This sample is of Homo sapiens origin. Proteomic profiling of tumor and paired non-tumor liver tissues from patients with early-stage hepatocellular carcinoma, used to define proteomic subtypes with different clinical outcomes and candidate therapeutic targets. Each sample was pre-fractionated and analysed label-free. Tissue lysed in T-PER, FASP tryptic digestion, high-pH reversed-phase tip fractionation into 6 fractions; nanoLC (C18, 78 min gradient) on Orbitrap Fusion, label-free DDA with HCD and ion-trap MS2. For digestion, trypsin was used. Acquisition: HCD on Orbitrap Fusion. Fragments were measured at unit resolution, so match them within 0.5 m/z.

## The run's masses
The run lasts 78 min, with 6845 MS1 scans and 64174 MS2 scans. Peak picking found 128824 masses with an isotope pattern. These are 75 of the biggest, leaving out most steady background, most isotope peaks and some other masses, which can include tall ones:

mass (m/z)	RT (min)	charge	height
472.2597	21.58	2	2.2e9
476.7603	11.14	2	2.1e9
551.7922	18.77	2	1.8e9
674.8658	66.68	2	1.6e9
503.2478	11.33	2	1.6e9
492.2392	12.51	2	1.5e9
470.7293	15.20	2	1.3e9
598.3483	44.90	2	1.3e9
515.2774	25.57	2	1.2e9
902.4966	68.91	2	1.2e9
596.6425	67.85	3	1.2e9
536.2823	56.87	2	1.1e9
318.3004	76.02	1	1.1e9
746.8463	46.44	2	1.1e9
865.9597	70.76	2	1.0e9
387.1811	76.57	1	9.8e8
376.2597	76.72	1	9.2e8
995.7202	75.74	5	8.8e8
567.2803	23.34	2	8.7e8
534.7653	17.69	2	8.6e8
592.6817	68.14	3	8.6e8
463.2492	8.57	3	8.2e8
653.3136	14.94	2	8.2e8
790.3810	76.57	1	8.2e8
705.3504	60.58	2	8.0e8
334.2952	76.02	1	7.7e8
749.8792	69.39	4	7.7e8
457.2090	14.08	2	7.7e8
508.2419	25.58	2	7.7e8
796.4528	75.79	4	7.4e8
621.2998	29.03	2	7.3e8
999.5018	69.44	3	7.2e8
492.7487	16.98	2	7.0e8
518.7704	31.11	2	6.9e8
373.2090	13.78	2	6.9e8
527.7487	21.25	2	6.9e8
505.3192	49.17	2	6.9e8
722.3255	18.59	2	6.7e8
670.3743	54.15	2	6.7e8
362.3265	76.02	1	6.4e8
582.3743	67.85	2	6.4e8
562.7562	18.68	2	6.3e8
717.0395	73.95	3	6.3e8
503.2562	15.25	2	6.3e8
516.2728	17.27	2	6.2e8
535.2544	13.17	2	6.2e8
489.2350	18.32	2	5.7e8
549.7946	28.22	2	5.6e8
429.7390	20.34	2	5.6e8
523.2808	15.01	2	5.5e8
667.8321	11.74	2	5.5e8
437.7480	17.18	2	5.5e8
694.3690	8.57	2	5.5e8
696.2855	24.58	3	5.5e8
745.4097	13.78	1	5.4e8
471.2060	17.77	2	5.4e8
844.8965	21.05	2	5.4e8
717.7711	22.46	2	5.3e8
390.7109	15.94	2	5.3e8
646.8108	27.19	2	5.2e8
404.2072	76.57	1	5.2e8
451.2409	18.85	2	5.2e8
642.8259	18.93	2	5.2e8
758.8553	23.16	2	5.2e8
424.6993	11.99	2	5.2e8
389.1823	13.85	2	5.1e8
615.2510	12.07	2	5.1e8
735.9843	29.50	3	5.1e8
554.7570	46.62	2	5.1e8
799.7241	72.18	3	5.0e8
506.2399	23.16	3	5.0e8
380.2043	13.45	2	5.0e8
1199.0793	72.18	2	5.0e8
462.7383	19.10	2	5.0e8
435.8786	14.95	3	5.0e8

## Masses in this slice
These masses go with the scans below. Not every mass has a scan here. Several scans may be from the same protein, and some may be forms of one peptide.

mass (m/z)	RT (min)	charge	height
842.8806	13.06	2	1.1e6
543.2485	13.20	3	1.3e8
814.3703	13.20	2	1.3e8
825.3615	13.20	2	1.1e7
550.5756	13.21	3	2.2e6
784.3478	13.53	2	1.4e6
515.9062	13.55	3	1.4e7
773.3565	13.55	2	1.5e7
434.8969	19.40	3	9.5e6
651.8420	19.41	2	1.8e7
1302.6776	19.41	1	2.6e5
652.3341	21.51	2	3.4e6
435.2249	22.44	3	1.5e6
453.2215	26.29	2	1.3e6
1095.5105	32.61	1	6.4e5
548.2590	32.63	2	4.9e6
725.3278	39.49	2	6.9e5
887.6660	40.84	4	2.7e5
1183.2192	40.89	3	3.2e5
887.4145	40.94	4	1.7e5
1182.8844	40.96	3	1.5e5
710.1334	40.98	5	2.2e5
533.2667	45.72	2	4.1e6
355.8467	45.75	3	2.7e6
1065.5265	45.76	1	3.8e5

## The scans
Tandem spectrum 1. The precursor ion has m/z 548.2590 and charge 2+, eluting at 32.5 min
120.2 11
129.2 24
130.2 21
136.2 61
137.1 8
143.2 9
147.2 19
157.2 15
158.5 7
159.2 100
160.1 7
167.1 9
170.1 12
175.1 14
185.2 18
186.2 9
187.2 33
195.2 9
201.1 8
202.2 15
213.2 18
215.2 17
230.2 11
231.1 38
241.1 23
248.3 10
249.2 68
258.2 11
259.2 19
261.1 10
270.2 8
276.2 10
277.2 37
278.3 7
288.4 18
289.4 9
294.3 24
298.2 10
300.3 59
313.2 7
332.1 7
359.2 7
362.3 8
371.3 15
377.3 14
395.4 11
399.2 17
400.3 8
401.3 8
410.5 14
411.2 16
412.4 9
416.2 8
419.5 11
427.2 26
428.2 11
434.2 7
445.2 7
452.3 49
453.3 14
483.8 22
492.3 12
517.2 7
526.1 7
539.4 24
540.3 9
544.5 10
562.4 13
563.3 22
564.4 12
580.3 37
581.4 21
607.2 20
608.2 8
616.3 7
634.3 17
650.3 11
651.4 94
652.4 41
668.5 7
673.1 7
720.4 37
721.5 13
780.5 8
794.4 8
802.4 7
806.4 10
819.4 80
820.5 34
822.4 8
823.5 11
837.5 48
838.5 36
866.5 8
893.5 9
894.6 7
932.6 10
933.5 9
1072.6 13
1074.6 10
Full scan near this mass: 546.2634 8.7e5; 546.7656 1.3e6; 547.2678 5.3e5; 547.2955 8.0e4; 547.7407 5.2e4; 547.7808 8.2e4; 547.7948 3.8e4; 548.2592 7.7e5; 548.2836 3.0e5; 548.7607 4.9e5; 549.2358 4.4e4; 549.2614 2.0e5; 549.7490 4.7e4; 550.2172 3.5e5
Fragment ions: 147.2 [y1 +K]; 294.3 [y2 +F]; 395.4 [y3 +T]; 452.3 [y4 +G]; 580.3 [y5 +Q]; 651.4 [y6 +A]; 837.5 [y7 +W]; 483.8 [y8^2 +E]; 259.2 [b2 +EE]; 445.2 [b3 +W]; 802.4 [b7]; 129.2 [y1-H2O]; 276.2 [y2-H2O]; 277.2 [y2-NH3]; 377.3 [y3-H2O]; 434.2 [y4-H2O]; 563.3 [y5-NH3]; 241.1 [b2-H2O]; 427.2 [b3-H2O]; 231.1 [a2]; 616.3 [a5]; 539.4 [prec-H2O^2]; 120.2 [immonium F]; 159.2 [immonium W]; 453.3 [y4 13C]; 652.4 [y6 13C]
Peptide call: EEWAQGTFK
Probability: 99%
Source protein: Argininosuccinate lyase (ASL, P04424)

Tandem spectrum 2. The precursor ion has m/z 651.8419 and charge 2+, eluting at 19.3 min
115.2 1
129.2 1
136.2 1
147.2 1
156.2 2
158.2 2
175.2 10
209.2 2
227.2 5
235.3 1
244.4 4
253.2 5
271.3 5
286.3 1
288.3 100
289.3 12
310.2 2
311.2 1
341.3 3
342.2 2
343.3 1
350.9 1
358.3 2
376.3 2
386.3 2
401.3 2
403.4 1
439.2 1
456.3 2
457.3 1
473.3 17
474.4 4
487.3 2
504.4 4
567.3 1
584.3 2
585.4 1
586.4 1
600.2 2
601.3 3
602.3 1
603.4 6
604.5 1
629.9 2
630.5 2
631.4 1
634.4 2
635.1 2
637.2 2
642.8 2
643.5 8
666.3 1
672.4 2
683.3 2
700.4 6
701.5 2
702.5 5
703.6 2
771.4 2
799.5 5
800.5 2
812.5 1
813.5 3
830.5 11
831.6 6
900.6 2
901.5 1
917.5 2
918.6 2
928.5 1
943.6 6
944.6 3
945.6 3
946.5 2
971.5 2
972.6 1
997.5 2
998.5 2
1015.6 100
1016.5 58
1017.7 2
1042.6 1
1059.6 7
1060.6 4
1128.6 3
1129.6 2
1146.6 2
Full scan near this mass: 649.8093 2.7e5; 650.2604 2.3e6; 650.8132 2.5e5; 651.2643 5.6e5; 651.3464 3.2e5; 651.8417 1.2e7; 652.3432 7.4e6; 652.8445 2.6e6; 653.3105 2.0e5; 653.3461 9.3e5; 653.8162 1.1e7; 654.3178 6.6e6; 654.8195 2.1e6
Fragment ions: 175.2 [y1 +R]; 288.3 [y2 +L]; 504.4 [y4 +TD]; 603.4 [y5 +V]; 702.5 [y6 +V]; 830.5 [y7 +Q]; 945.6 [y8 +D]; 1059.6 [y9 +N]; 244.4 [b2 +SR]; 358.3 [b3 +N]; 473.3 [b4 +D]; 601.3 [b5 +Q]; 700.4 [b6 +V]; 799.5 [b7 +V]; 900.6 [b8 +T]; 1015.6 [b9 +D]; 1128.6 [b10 +L]; 158.2 [y1-NH3]; 271.3 [y2-NH3]; 386.3 [y3-NH3]; 813.5 [y7-NH3]; 227.2 [b2-NH3]; 341.3 [b3-NH3]; 456.3 [b4-NH3]; 683.3 [b6-NH3]; 998.5 [b9-NH3]; 474.4 [b4 13C]; 602.3 [b5 13C]; 604.5 [y5 13C]; 701.5 [b6 13C]; 703.6 [y6 13C]; 800.5 [b7 13C]; 831.6 [y7 13C]; 901.5 [b8 13C]; 946.5 [y8 13C]; 1016.5 [b9 13C]; 1060.6 [y9 13C]; 1129.6 [b10 13C]
Peptide call: SRNDQVVTDLR
Probability: 99%
Source protein: Argininosuccinate lyase (ASL, P04424)

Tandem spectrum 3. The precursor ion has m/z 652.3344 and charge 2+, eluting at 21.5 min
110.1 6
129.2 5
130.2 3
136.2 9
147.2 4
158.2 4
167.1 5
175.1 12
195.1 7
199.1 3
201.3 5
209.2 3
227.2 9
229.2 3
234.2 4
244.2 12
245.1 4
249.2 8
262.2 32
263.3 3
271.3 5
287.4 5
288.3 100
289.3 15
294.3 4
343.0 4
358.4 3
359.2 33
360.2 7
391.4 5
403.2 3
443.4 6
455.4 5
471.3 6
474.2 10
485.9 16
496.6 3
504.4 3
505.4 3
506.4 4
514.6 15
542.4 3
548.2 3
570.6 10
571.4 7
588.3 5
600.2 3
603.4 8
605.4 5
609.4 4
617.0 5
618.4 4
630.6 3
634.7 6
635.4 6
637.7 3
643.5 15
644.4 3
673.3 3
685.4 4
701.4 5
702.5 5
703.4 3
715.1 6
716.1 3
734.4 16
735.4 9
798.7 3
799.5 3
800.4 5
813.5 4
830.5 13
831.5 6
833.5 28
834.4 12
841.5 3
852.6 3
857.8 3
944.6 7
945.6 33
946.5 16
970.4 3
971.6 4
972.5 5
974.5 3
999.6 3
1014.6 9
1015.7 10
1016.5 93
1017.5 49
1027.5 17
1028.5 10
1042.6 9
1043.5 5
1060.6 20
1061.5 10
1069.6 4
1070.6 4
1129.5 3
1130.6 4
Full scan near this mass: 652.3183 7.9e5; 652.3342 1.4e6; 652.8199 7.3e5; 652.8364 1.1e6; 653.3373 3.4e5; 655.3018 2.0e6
Against scan 2, this peptide measures about 0.98 Da heavier. Shared peaks include scan 2's b2, y1, y2, y4, y5, y7 and y8.
Fragment ions: 175.1 [y1 +R]; 288.3 [y2 +L]; 403.2 [y3 +D]; 504.4 [y4 +T]; 603.4 [y5 +V]; 830.5 [y7 +QV]; 945.6 [y8 +D]; 1060.6 [y9 +N[Deamidated]]; 244.2 [b2 +SR]; 359.2 [b3 +N[Deamidated]]; 474.2 [b4 +D]; 701.4 [b6 +QV]; 800.4 [b7 +V]; 1016.5 [b9 +TD]; 158.2 [y1-NH3]; 271.3 [y2-NH3]; 685.4 [y6-NH3]; 813.5 [y7-NH3]; 1042.6 [y9-H2O]; 227.2 [b2-NH3]; 999.6 [b9-NH3]; 643.5 [prec-H2O^2]; 360.2 [b3 13C]; 831.5 [y7 13C]; 946.5 [y8 13C]; 1017.5 [b9 13C]; 1061.5 [y9 13C]
Peptide call: SRN[Deamidated]DQVVTDLR
Probability: 99%
Source protein: Argininosuccinate lyase (ASL, P04424)

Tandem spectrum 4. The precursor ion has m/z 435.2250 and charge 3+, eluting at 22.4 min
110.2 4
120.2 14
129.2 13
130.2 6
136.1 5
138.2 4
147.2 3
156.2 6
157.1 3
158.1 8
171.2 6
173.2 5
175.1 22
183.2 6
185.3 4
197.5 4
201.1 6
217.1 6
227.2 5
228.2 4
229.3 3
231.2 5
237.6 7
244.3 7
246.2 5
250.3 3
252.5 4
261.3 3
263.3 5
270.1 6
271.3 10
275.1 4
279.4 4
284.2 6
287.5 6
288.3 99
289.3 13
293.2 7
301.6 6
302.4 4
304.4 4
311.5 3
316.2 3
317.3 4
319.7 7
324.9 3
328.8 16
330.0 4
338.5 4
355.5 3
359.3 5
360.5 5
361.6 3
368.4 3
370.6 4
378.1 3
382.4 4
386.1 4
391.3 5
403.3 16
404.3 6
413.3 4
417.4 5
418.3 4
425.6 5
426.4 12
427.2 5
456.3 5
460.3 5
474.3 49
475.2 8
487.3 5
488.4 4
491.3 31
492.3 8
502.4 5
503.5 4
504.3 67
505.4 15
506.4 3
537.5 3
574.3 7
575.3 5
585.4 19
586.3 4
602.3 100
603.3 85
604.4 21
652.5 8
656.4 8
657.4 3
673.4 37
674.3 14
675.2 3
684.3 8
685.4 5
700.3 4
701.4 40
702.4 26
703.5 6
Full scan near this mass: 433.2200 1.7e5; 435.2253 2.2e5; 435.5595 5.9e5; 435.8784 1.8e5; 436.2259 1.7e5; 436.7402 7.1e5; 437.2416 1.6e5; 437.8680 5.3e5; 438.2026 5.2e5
The same neutral mass as scan 3, in a different charge state. Recurring here: scan 3's b2, b3, b4, b6, y1, y2, y3 and y4.
Fragment ions: 175.1 [y1 +R]; 288.3 [y2 +L]; 403.3 [y3 +D]; 504.3 [y4 +T]; 244.3 [b2 +SR]; 359.3 [b3 +N[Deamidated]]; 474.3 [b4 +D]; 602.3 [b5 +Q]; 701.4 [b6 +V]; 271.3 [y2-NH3]; 585.4 [y5-H2O]; 684.3 [b6-NH3 or y6-H2O]; 404.3 [y3 13C]; 475.2 [b4 13C]; 505.4 [y4 13C]
Peptide call: SRN[Deamidated]DQVVTDLR
Probability: 98%
Source protein: Argininosuccinate lyase (ASL, P04424)

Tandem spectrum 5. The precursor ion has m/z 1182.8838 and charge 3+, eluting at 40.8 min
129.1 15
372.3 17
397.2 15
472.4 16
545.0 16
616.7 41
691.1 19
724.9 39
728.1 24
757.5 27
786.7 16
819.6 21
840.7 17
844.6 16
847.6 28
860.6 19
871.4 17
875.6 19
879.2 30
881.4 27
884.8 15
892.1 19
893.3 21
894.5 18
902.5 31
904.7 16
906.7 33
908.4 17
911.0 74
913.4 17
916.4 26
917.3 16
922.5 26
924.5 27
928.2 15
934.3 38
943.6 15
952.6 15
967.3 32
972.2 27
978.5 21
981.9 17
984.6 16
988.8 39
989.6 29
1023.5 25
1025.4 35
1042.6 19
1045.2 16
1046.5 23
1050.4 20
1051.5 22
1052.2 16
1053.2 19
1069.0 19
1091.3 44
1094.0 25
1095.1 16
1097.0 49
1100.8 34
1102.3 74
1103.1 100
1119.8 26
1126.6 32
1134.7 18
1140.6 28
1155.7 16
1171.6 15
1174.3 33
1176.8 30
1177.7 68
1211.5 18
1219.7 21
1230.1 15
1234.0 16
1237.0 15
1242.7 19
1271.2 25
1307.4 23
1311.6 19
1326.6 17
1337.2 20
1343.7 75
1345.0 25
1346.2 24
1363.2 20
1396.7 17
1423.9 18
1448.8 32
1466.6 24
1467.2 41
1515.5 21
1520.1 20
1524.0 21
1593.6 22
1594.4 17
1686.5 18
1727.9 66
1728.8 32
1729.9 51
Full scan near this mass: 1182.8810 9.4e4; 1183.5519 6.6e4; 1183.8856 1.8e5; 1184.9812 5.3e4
Fragment ions: 860.6 [y7]; 1343.7 [y11]; 786.7 [y13^2 +LD]; 894.5 [y15^2 +SE]; 1050.4 [y18^2 +PLT]; 1466.6 [y26^2]; 1524.0 [y27^2 +D]; 1140.6 [y30^3 +NEE]; 372.3 [b3 +KNE]; 1311.6 [b12]; 1448.8 [b13 +H]; 724.9 [b13^2]; 988.8 [b18^2]; 1045.2 [b19^2 +L]; 472.4 [y4-H2O]; 616.7 [b17^3 or b5]; 916.4 [b9 or y23^3]; 1102.3 [y29^3 or b20^2]
Peptide call: KNEEDGGADEHEHPLTSELDPEKEQEIETIK
Probability: 90%
Source protein: Melanoma inhibitory activity protein 2 (MIA2, Q96PC5)

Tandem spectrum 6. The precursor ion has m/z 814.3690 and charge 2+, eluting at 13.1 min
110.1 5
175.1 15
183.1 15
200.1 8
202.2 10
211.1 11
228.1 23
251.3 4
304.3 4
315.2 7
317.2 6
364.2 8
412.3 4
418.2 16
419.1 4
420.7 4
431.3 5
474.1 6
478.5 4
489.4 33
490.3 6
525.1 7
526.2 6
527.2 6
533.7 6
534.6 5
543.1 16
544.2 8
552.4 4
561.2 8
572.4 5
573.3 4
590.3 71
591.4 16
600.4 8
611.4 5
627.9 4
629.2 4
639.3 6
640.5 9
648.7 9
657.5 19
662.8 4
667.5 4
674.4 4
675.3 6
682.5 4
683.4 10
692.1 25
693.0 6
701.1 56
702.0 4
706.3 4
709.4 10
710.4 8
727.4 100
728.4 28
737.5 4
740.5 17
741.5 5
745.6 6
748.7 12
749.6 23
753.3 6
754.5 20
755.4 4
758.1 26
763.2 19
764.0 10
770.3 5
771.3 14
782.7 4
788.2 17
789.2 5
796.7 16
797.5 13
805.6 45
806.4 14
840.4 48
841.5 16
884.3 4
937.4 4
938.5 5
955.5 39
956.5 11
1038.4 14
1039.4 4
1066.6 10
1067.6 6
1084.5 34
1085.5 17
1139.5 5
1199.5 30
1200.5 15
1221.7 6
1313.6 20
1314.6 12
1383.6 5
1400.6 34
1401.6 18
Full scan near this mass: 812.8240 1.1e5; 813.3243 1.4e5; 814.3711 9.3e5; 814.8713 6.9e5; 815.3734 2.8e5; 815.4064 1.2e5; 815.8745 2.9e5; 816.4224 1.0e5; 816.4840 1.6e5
Fragment ions: 175.1 [y1 +R]; 304.3 [y2 +E]; 418.2 [y3 +N]; 489.4 [y4 +A]; 590.3 [y5 +T]; 727.4 [y6 +H]; 840.4 [y7 +I]; 420.7 [y7^2]; 955.5 [y8 +D]; 1084.5 [y9 +E]; 543.1 [y9^2]; 1199.5 [y10 +D]; 600.4 [y10^2]; 1313.6 [y11 +N]; 657.5 [y11^2]; 1400.6 [y12 +S]; 701.1 [y12^2]; 758.1 [y13^2 +N]; 228.1 [b2 +LN]; 315.2 [b3 +S]; 788.2 [b7]; 1038.4 [b9 +IH]; 1139.5 [b10 +T]; 572.4 [y5-H2O]; 709.4 [y6-H2O]; 937.4 [y8-H2O]; 938.5 [y8-NH3]; 1066.6 [y9-H2O]; 1383.6 [y12-NH3]; 211.1 [b2-NH3]; 412.3 [b4-NH3]; 527.2 [b5-NH3]; 770.3 [b7-H2O]; 771.3 [b7-NH3]; 884.3 [b8-NH3]; 200.1 [a2]; 805.6 [prec-H2O^2]; 110.1 [immonium H]; 419.1 [y3 13C]; 490.3 [y4 13C]; 591.4 [y5 13C]; 728.4 [y6 13C]; 789.2 [b7 13C]; 841.5 [y7 13C]; 956.5 [y8 13C]; 1039.4 [b9 13C]; 1085.5 [y9 13C]; 1200.5 [y10 13C]; 1314.6 [y11 13C]; 1401.6 [y12 13C]
Peptide call: LNSNDEDIHTANER
Probability: 99%
Source protein: Argininosuccinate lyase (ASL, P04424)

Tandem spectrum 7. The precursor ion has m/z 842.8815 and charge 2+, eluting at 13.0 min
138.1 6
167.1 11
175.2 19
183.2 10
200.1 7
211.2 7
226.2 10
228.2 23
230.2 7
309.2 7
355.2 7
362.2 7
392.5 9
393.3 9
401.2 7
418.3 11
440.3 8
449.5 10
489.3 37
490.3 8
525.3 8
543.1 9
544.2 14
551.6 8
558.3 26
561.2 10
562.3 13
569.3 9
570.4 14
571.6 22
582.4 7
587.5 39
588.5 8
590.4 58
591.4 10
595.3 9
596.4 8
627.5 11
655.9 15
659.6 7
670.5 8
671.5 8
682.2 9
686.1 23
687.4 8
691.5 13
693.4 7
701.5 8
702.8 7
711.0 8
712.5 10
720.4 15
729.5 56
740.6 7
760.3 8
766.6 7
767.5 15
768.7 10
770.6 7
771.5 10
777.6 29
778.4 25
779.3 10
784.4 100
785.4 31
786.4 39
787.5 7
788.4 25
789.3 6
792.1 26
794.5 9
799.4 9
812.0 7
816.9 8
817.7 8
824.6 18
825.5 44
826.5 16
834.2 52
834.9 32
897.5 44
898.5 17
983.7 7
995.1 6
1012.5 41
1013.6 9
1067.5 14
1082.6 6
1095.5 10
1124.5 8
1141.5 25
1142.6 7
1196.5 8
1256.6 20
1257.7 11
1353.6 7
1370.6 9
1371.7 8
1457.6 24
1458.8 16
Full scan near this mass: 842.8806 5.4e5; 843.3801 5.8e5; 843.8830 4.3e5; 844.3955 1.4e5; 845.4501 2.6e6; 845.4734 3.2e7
Relative to scan 6, this peptide measures about 57.02 Da heavier. The peaks in common include that scan's b2, b7, y1, y3, y4 and y5. Moved by the same mass, divided by the ion's charge: that scan's b9 to 1095.5, b10 to 1196.5, y6 to 784.4, y7 to 897.5, y7^2 to 449.5.
Fragment ions: 175.2 [y1 +R]; 418.3 [y3 +NE]; 489.3 [y4 +A]; 590.4 [y5 +T]; 784.4 [y6 +H[Carbamidomethyl]]; 897.5 [y7 +I]; 449.5 [y7^2]; 1012.5 [y8 +D]; 1141.5 [y9 +E]; 1256.6 [y10 +D]; 1370.6 [y11 +N]; 686.1 [y11^2]; 1457.6 [y12 +S]; 729.5 [y12^2]; 786.4 [y13^2 +N]; 228.2 [b2 +LN]; 544.2 [b5 +SND]; 788.4 [b7 +ED]; 1095.5 [b9 +IH[Carbamidomethyl]]; 1196.5 [b10 +T]; 691.5 [b12^2 +AN]; 767.5 [y6-NH3]; 440.3 [y7-H2O^2]; 211.2 [b2-NH3]; 200.1 [a2]; 760.3 [a7]; 1067.5 [a9]; 834.2 [prec-H2O^2]; 490.3 [y4 13C]; 591.4 [y5 13C]; 768.7 [y6-NH3 13C]; 785.4 [y6 13C]; 789.3 [b7 13C]; 898.5 [y7 13C]; 1013.6 [y8 13C]; 1142.6 [y9 13C]; 1257.7 [y10 13C]; 1371.7 [y11 13C]; 1458.8 [y12 13C]
Peptide call: LNSNDEDIH[Carbamidomethyl]TANER
Probability: 90%
Source protein: Argininosuccinate lyase (ASL, P04424)

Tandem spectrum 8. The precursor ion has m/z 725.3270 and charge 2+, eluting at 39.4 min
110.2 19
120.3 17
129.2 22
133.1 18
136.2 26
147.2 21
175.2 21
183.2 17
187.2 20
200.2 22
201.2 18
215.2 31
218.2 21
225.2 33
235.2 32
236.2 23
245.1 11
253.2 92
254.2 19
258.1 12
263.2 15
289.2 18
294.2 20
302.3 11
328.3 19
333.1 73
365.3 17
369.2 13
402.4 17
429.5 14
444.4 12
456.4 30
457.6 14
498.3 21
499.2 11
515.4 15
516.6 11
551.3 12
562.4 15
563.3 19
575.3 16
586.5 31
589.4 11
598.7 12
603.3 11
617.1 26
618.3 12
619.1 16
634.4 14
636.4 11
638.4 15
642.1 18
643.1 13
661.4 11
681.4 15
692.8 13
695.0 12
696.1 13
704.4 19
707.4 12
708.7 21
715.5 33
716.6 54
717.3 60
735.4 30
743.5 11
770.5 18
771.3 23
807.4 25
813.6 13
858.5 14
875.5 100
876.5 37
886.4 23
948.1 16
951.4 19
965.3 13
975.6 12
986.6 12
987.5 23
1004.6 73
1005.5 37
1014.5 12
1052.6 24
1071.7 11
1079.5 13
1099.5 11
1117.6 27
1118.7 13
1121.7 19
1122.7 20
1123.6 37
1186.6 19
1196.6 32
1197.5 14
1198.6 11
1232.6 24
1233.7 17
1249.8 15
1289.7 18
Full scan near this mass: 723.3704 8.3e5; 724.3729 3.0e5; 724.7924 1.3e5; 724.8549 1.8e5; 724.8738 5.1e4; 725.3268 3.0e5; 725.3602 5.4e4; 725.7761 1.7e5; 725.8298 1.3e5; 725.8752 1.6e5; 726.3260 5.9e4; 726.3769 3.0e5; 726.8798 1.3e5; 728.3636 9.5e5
Fragment ions: 175.2 [y1 +R]; 289.2 [y2 +N]; 402.4 [y3 +I]; 515.4 [y4 +L]; 586.5 [y5 +A]; 715.5 [y6 +E]; 875.5 [y7 +C[Carbamidomethyl]]; 1004.6 [y8 +E]; 1117.6 [y9 +L]; 1232.6 [y10 +D]; 617.1 [y10^2]; 1289.7 [y11 +G]; 218.2 [b2 +C[Carbamidomethyl]G]; 333.1 [b3 +D]; 575.3 [b5 +LE]; 987.5 [y8-NH3]; 133.1 [a1]; 716.6 [prec-H2O^2]; 876.5 [y7 13C]; 1005.5 [y8 13C]; 1118.7 [y9 13C]; 1233.7 [y10 13C]
Peptide call: C[Carbamidomethyl]GDLEC[Carbamidomethyl]EALINR
Probability: 99%
Source protein: Melanoma inhibitory activity protein 2 (MIA2, Q96PC5)

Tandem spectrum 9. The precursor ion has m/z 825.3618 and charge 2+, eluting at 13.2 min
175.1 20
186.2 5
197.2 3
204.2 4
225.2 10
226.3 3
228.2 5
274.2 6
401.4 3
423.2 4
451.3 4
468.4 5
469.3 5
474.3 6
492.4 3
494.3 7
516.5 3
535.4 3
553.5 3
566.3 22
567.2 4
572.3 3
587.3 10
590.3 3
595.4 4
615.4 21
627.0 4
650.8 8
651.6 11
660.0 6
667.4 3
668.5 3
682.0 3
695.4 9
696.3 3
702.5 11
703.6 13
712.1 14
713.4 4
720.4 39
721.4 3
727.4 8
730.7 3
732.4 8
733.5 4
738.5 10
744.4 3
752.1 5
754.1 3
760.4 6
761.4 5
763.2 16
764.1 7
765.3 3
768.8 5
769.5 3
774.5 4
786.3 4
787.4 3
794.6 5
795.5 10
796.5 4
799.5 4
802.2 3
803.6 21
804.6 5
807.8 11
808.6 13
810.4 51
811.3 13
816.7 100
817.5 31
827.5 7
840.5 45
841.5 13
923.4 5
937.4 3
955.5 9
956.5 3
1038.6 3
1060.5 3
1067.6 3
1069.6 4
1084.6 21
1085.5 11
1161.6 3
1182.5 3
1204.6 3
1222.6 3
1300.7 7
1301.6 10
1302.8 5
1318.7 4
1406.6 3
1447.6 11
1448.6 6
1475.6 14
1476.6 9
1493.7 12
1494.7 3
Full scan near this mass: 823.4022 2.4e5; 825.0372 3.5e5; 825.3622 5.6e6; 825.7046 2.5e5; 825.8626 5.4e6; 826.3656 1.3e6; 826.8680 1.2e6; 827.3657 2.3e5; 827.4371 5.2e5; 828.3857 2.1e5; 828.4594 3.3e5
Relative to scan 6, the neutral mass is about 21.99 Da heavier. Shared peaks include that scan's b2, y1, y5, y6, y7, y8 and y9. Moved by the same mass, divided by the ion's charge: scan 6's b7 to 810.4, b9 to 1060.5, b10 to 1161.6, y11^2 to 668.5, y12^2 to 712.1.
Fragment ions: 175.1 [y1 +R]; 590.3 [y5]; 727.4 [y6 +H]; 840.5 [y7 +I]; 955.5 [y8 +D]; 1084.6 [y9 +E]; 668.5 [y11^2 +ND[Cation:Na]]; 712.1 [y12^2 +S]; 768.8 [y13^2 +N]; 228.2 [b2 +LN]; 566.3 [b5 +SND[Cation:Na]]; 695.4 [b6 +E]; 810.4 [b7 +D]; 923.4 [b8 +I]; 1060.5 [b9 +H]; 1161.6 [b10 +T]; 1475.6 [b13 +ANE]; 738.5 [b13^2]; 572.3 [y5-H2O]; 1067.6 [y9-NH3]; 1447.6 [a13]; 816.7 [prec-H2O^2]; 567.2 [b5 13C]; 696.3 [b6 13C]; 811.3 [b7 13C]; 841.5 [y7 13C]; 956.5 [y8 13C]; 1085.5 [y9 13C]; 1476.6 [b13 13C]
Peptide call: LNSNDEDIHTANER and a sodium ion in place of a proton (+21.982 Da), position not fixed by the fragments
Probability: 90%
Source protein: Argininosuccinate lyase (ASL, P04424)

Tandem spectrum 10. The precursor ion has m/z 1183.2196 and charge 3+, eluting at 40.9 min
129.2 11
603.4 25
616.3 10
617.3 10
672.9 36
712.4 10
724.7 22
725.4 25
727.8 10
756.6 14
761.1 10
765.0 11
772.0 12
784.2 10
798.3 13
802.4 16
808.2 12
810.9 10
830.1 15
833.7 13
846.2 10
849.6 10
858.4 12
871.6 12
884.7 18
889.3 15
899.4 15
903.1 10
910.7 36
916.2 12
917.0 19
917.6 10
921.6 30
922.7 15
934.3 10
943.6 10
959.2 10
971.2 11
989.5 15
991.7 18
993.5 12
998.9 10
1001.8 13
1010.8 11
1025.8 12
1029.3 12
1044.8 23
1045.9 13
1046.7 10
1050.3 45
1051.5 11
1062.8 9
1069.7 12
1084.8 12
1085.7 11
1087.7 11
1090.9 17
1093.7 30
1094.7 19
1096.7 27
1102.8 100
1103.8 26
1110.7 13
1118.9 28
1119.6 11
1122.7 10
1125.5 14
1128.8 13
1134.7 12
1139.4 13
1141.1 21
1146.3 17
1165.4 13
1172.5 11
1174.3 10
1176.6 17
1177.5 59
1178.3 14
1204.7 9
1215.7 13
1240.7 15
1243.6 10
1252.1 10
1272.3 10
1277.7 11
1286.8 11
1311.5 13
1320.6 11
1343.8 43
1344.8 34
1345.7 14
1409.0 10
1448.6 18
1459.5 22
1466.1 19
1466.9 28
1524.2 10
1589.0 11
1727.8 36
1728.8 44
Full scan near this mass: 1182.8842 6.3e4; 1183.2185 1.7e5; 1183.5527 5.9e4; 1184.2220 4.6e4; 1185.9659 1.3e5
Fragment ions: 603.4 [y5]; 989.5 [y8 +EQE]; 1343.8 [y11 +PEK]; 1001.8 [y17^2]; 1050.3 [y18^2 +P]; 1118.9 [y19^2 +H]; 1252.1 [y21^2 +HE]; 1466.1 [y26^2]; 1524.2 [y27^2 +D]; 616.3 [b5]; 1311.5 [b12]; 1448.6 [b13 +H]; 724.7 [b13^2]; 830.1 [b15^2 +PL]; 1102.8 [b20^2]; 1215.7 [b22^2 +PE]; 810.9 [b22^3]; 129.2 [y1-H2O]; 712.4 [b7-H2O]; 899.4 [b9-NH3]; 1165.4 [b11-NH3]; 1093.7 [b20-H2O^2]; 916.2 [b9 or y23^3]; 1344.8 [y11 13C]
Peptide call: KNEEDGGADEHEHPLTSELDPEKEQEIETIK selected as M+1
Probability: 99%
Source protein: Melanoma inhibitory activity protein 2 (MIA2, Q96PC5)

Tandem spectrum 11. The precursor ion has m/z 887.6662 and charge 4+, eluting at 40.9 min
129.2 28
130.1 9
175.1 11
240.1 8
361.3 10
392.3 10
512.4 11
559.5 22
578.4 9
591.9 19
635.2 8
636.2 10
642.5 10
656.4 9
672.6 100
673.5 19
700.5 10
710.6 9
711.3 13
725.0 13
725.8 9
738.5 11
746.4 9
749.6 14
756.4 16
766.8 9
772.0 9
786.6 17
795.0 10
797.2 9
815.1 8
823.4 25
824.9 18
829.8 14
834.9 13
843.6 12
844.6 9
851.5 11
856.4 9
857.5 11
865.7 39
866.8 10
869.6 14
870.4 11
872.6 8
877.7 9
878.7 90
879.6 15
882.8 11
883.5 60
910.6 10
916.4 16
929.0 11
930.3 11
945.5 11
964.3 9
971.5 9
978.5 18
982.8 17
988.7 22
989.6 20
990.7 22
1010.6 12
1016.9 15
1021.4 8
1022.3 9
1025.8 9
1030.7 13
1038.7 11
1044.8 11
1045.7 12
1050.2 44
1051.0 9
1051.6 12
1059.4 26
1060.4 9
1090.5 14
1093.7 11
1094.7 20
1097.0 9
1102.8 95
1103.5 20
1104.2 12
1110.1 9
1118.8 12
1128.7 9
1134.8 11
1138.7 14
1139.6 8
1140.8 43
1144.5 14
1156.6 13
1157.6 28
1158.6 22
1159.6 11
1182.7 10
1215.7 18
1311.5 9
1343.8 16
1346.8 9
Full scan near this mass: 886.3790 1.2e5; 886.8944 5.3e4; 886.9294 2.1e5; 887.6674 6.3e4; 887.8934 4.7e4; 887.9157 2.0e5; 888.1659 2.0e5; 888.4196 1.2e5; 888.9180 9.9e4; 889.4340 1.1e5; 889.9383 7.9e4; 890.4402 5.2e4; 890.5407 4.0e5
Fragment ions: 361.3 [y3 +TIK]; 1343.8 [y11]; 672.6 [y11^2]; 1050.2 [y18^2]; 1118.8 [y19^2 +H]; 916.4 [b9]; 591.9 [b11^2 +EH]; 1311.5 [b12 +E]; 725.0 [b13^2 +H]; 829.8 [b15^2 +PL]; 988.7 [b18^2 +TSE]; 1102.8 [b20^2 +LD]; 1215.7 [b22^2 +PE]; 971.5 [y8-H2O]; 656.4 [b12^2 or b6-NH3]
Peptide call: KNEEDGGADEHEHPLTSELDPEKEQEIETIK selected as M+1
Probability: 99%
Source protein: Melanoma inhibitory activity protein 2 (MIA2, Q96PC5)

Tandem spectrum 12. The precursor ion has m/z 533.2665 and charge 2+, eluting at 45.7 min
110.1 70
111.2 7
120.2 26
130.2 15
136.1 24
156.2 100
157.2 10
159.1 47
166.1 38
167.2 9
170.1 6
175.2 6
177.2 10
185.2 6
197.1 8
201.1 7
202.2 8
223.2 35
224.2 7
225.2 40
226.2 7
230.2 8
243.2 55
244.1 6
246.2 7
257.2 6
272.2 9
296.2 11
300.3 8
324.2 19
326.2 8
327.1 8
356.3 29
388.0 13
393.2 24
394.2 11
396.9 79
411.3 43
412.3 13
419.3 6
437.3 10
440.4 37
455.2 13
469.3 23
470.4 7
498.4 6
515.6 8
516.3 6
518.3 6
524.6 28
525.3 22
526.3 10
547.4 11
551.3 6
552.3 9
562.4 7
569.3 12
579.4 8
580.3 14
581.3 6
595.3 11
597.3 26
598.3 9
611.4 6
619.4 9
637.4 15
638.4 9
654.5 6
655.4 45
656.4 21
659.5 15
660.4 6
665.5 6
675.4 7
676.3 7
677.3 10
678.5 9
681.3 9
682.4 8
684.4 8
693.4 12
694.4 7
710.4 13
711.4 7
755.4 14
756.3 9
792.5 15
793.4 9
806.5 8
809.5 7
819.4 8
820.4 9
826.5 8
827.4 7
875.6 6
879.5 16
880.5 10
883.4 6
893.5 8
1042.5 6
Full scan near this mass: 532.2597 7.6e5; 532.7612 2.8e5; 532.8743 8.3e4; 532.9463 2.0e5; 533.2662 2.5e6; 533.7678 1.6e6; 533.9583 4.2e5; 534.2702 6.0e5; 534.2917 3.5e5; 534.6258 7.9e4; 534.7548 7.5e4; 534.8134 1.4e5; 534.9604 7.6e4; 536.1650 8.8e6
Fragment ions: 156.2 [y1 +H]; 243.2 [y2 +S]; 356.3 [y3 +L]; 469.3 [y4 +I]; 655.4 [y5 +W]; 792.5 [y6 +H]; 396.9 [y6^2]; 879.5 [y7 +S]; 440.4 [y7^2]; 411.3 [b3 +WSH]; 597.3 [b4 +W]; 710.4 [b5 +I]; 225.2 [y2-H2O]; 637.4 [y5-H2O]; 393.2 [b3-H2O]; 579.4 [b4-H2O]; 246.2 [a2]; 569.3 [a4]; 110.1 [immonium H]; 412.3 [b3 13C]; 470.4 [y4 13C]; 598.3 [b4 13C]; 656.4 [y5 13C]; 711.4 [b5 13C]; 793.4 [y6 13C]; 880.5 [y7 13C]
Peptide call: WSHWILSH
Probability: 99%
Source protein: Argininosuccinate lyase (ASL, P04424)

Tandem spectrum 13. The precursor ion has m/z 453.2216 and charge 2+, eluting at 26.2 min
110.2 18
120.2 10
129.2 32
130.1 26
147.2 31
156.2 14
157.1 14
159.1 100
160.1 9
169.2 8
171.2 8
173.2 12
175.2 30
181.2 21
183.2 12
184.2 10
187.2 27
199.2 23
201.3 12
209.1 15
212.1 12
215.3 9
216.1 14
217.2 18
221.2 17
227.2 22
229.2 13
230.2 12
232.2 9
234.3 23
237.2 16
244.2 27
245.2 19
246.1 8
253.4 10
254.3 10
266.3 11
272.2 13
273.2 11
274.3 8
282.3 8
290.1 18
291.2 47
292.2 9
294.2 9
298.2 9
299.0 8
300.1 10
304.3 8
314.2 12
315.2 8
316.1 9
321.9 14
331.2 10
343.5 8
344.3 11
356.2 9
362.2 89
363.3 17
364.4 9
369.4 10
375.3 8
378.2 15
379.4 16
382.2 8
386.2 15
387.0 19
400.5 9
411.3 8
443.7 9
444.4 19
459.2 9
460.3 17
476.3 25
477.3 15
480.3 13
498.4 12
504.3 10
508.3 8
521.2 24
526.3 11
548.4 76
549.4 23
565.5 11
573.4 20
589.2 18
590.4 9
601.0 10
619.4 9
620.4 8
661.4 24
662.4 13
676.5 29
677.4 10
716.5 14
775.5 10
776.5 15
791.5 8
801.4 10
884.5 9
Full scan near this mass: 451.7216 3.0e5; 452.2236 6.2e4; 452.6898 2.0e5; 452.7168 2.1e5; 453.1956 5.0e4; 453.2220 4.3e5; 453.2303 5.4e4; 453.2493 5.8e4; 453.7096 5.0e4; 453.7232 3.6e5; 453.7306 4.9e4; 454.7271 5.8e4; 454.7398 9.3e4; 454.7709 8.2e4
Fragment ions: 147.2 [y1 +K]; 234.3 [y2 +S]; 291.2 [y3 +G]; 362.2 [y4 +A]; 548.4 [y5 +W]; 661.4 [y6 +L]; 776.5 [y7 +D]; 245.2 [b2 +ED]; 129.2 [y1-H2O]; 216.1 [y2-H2O]; 227.2 [b2-H2O]; 526.3 [b4-H2O]; 217.2 [a2 or y2-NH3]; 444.4 [prec-H2O^2]; 159.1 [immonium W]; 363.3 [y4 13C]; 549.4 [y5 13C]; 662.4 [y6 13C]
Peptide call: EDLWAGSK
Probability: 99%
Source protein: Melanoma inhibitory activity protein 2 (MIA2, Q96PC5)

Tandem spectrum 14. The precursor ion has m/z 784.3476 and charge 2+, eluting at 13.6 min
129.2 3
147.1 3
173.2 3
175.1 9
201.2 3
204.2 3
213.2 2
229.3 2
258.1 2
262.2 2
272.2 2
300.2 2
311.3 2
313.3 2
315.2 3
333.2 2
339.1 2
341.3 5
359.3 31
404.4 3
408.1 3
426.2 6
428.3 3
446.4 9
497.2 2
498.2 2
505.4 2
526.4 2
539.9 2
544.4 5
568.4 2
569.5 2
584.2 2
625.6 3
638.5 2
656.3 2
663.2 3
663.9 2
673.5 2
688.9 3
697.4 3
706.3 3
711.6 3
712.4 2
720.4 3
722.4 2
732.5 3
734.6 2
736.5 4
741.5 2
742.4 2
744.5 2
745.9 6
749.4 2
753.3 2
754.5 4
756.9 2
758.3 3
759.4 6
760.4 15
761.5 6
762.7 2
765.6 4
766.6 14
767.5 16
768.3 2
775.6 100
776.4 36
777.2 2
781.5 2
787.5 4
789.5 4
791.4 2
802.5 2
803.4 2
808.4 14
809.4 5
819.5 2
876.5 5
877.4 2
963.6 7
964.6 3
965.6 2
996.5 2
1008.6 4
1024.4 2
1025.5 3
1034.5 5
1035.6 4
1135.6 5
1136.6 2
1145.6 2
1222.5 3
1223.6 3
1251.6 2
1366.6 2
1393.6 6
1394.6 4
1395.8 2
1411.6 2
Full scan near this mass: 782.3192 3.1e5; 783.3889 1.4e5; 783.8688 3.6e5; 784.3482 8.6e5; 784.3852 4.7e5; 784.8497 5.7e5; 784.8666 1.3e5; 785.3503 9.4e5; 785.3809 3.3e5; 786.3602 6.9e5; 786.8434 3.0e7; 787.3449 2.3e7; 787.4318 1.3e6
Fragment ions: 175.1 [y1 +R]; 544.4 [y5]; 673.5 [y6 +E]; 760.4 [y7 +S]; 1025.5 [y9 +QD[Cation:Na]]; 808.4 [b6]; 1024.4 [b8 +SE]; 1393.6 [b12]; 656.3 [y6-NH3]; 742.4 [y7-H2O]; 996.5 [a8]; 775.6 [prec-H2O^2]; 761.5 [y7 13C]; 809.4 [b6 13C]; 1394.6 [b12 13C]
Peptide call: QNYHQDSEAAINR with a sodium ion in place of a proton (+21.982 Da); the site is not settled
Probability: 90%
Source protein: Ferritin heavy chain (FTH1, P02794)

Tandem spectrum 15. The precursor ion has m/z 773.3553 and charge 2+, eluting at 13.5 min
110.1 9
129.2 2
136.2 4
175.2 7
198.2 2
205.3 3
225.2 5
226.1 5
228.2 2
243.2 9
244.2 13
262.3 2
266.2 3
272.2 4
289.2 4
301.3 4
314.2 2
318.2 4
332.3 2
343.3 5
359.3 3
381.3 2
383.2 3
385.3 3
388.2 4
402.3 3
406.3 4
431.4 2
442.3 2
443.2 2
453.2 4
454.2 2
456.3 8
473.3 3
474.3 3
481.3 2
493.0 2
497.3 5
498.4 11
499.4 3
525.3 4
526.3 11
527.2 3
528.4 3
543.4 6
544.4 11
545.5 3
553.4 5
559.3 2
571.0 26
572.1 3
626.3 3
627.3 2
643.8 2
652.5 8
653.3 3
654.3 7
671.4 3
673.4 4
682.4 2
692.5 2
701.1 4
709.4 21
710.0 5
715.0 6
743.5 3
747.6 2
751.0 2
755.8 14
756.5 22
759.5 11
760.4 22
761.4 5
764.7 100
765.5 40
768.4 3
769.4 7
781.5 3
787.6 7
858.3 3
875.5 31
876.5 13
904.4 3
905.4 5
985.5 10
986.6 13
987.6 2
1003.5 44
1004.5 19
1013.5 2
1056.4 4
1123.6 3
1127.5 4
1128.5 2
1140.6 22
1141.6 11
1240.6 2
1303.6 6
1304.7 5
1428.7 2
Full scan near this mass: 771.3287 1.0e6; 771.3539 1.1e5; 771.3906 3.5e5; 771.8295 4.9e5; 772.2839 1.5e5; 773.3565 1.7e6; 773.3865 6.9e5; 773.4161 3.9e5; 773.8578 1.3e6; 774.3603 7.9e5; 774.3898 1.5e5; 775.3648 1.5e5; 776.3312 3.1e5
Against scan 14, this peptide measures about 21.98 Da lighter. The peaks in common include scan 14's y1, y5, y6 and y7. Shifted by that mass: scan 14's y9 to 1003.5.
Fragment ions: 175.2 [y1 +R]; 289.2 [y2 +N]; 402.3 [y3 +I]; 473.3 [y4 +A]; 544.4 [y5 +A]; 673.4 [y6 +E]; 760.4 [y7 +S]; 875.5 [y8 +D]; 1003.5 [y9 +Q]; 1140.6 [y10 +H]; 571.0 [y10^2]; 1303.6 [y11 +Y]; 652.5 [y11^2]; 709.4 [y12^2 +N]; 243.2 [b2 +QN]; 406.3 [b3 +Y]; 543.4 [b4 +H]; 671.4 [b5 +Q]; 272.2 [y2-NH3]; 385.3 [y3-NH3]; 456.3 [y4-NH3]; 743.5 [y7-NH3]; 858.3 [y8-NH3]; 985.5 [y9-H2O]; 986.6 [y9-NH3]; 1123.6 [y10-NH3]; 225.2 [b2-H2O]; 226.1 [b2-NH3]; 388.2 [b3-H2O]; 525.3 [b4-H2O]; 526.3 [b4-NH3]; 654.3 [b5-NH3]; 768.4 [b6-H2O]; 769.4 [b6-NH3]; 1056.4 [b9-NH3]; 1127.5 [b10-NH3]; 1240.6 [b11-NH3]; 764.7 [prec-H2O^2]; 110.1 [immonium H]; 136.2 [immonium Y]; 545.5 [y5 13C]; 761.4 [y7 13C]; 876.5 [y8 13C]; 987.6 [y9-NH3 13C]; 1004.5 [y9 13C]; 1128.5 [b10-NH3 13C]; 1141.6 [y10 13C]; 1304.7 [y11 13C]
Peptide call: QNYHQDSEAAINR
Probability: 99%
Source protein: Ferritin heavy chain (FTH1, P02794)

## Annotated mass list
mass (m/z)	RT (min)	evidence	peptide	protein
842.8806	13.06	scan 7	LNSNDEDIH[Carbamidomethyl]TANER	ASL
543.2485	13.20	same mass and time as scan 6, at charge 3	LNSNDEDIHTANER	ASL
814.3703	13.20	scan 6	LNSNDEDIHTANER	ASL
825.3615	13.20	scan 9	LNSNDEDIHTANER plus a sodium ion in place of a proton (+21.982 Da), site not determined	ASL
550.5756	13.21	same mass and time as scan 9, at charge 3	LNSNDEDIHTANER, carrying a sodium ion in place of a proton (+21.982 Da) at an undetermined site	ASL
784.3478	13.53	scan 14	QNYHQDSEAAINR with a sodium ion in place of a proton (+21.982 Da) (unlocalised)	FTH1
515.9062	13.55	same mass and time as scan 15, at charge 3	QNYHQDSEAAINR	FTH1
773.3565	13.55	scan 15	QNYHQDSEAAINR	FTH1
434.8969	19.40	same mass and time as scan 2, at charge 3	SRNDQVVTDLR	ASL
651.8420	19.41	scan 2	SRNDQVVTDLR	ASL
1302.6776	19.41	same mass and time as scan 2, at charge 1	SRNDQVVTDLR	ASL
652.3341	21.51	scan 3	SRN[Deamidated]DQVVTDLR	ASL
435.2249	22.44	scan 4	SRN[Deamidated]DQVVTDLR	ASL
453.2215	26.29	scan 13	EDLWAGSK	MIA2
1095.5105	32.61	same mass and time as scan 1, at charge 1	EEWAQGTFK	ASL
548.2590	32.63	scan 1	EEWAQGTFK	ASL
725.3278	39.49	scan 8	C[Carbamidomethyl]GDLEC[Carbamidomethyl]EALINR	MIA2
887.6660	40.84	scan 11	KNEEDGGADEHEHPLTSELDPEKEQEIETIK selected as M+1	MIA2
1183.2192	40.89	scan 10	KNEEDGGADEHEHPLTSELDPEKEQEIETIK selected as M+1	MIA2
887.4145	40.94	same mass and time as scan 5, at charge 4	KNEEDGGADEHEHPLTSELDPEKEQEIETIK	MIA2
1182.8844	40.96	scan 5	KNEEDGGADEHEHPLTSELDPEKEQEIETIK	MIA2
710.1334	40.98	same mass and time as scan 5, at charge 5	KNEEDGGADEHEHPLTSELDPEKEQEIETIK	MIA2
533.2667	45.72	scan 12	WSHWILSH	ASL
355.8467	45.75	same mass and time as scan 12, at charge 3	WSHWILSH	ASL
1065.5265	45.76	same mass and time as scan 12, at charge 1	WSHWILSH	ASL

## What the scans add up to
- Scans 1, 2, 3, 4, 6, 7, 9 and 12: 4 peptides of Argininosuccinate lyase (ASL, P04424). These scans cover residues 72-94, 112-122 and 169-176 of its 464 residues.
- Scans 5, 8, 10, 11 and 13: 3 peptides of Melanoma inhibitory activity protein 2 (MIA2, Q96PC5). These scans cover residues 32-43, 77-84 and 401-431 of its 1412 residues.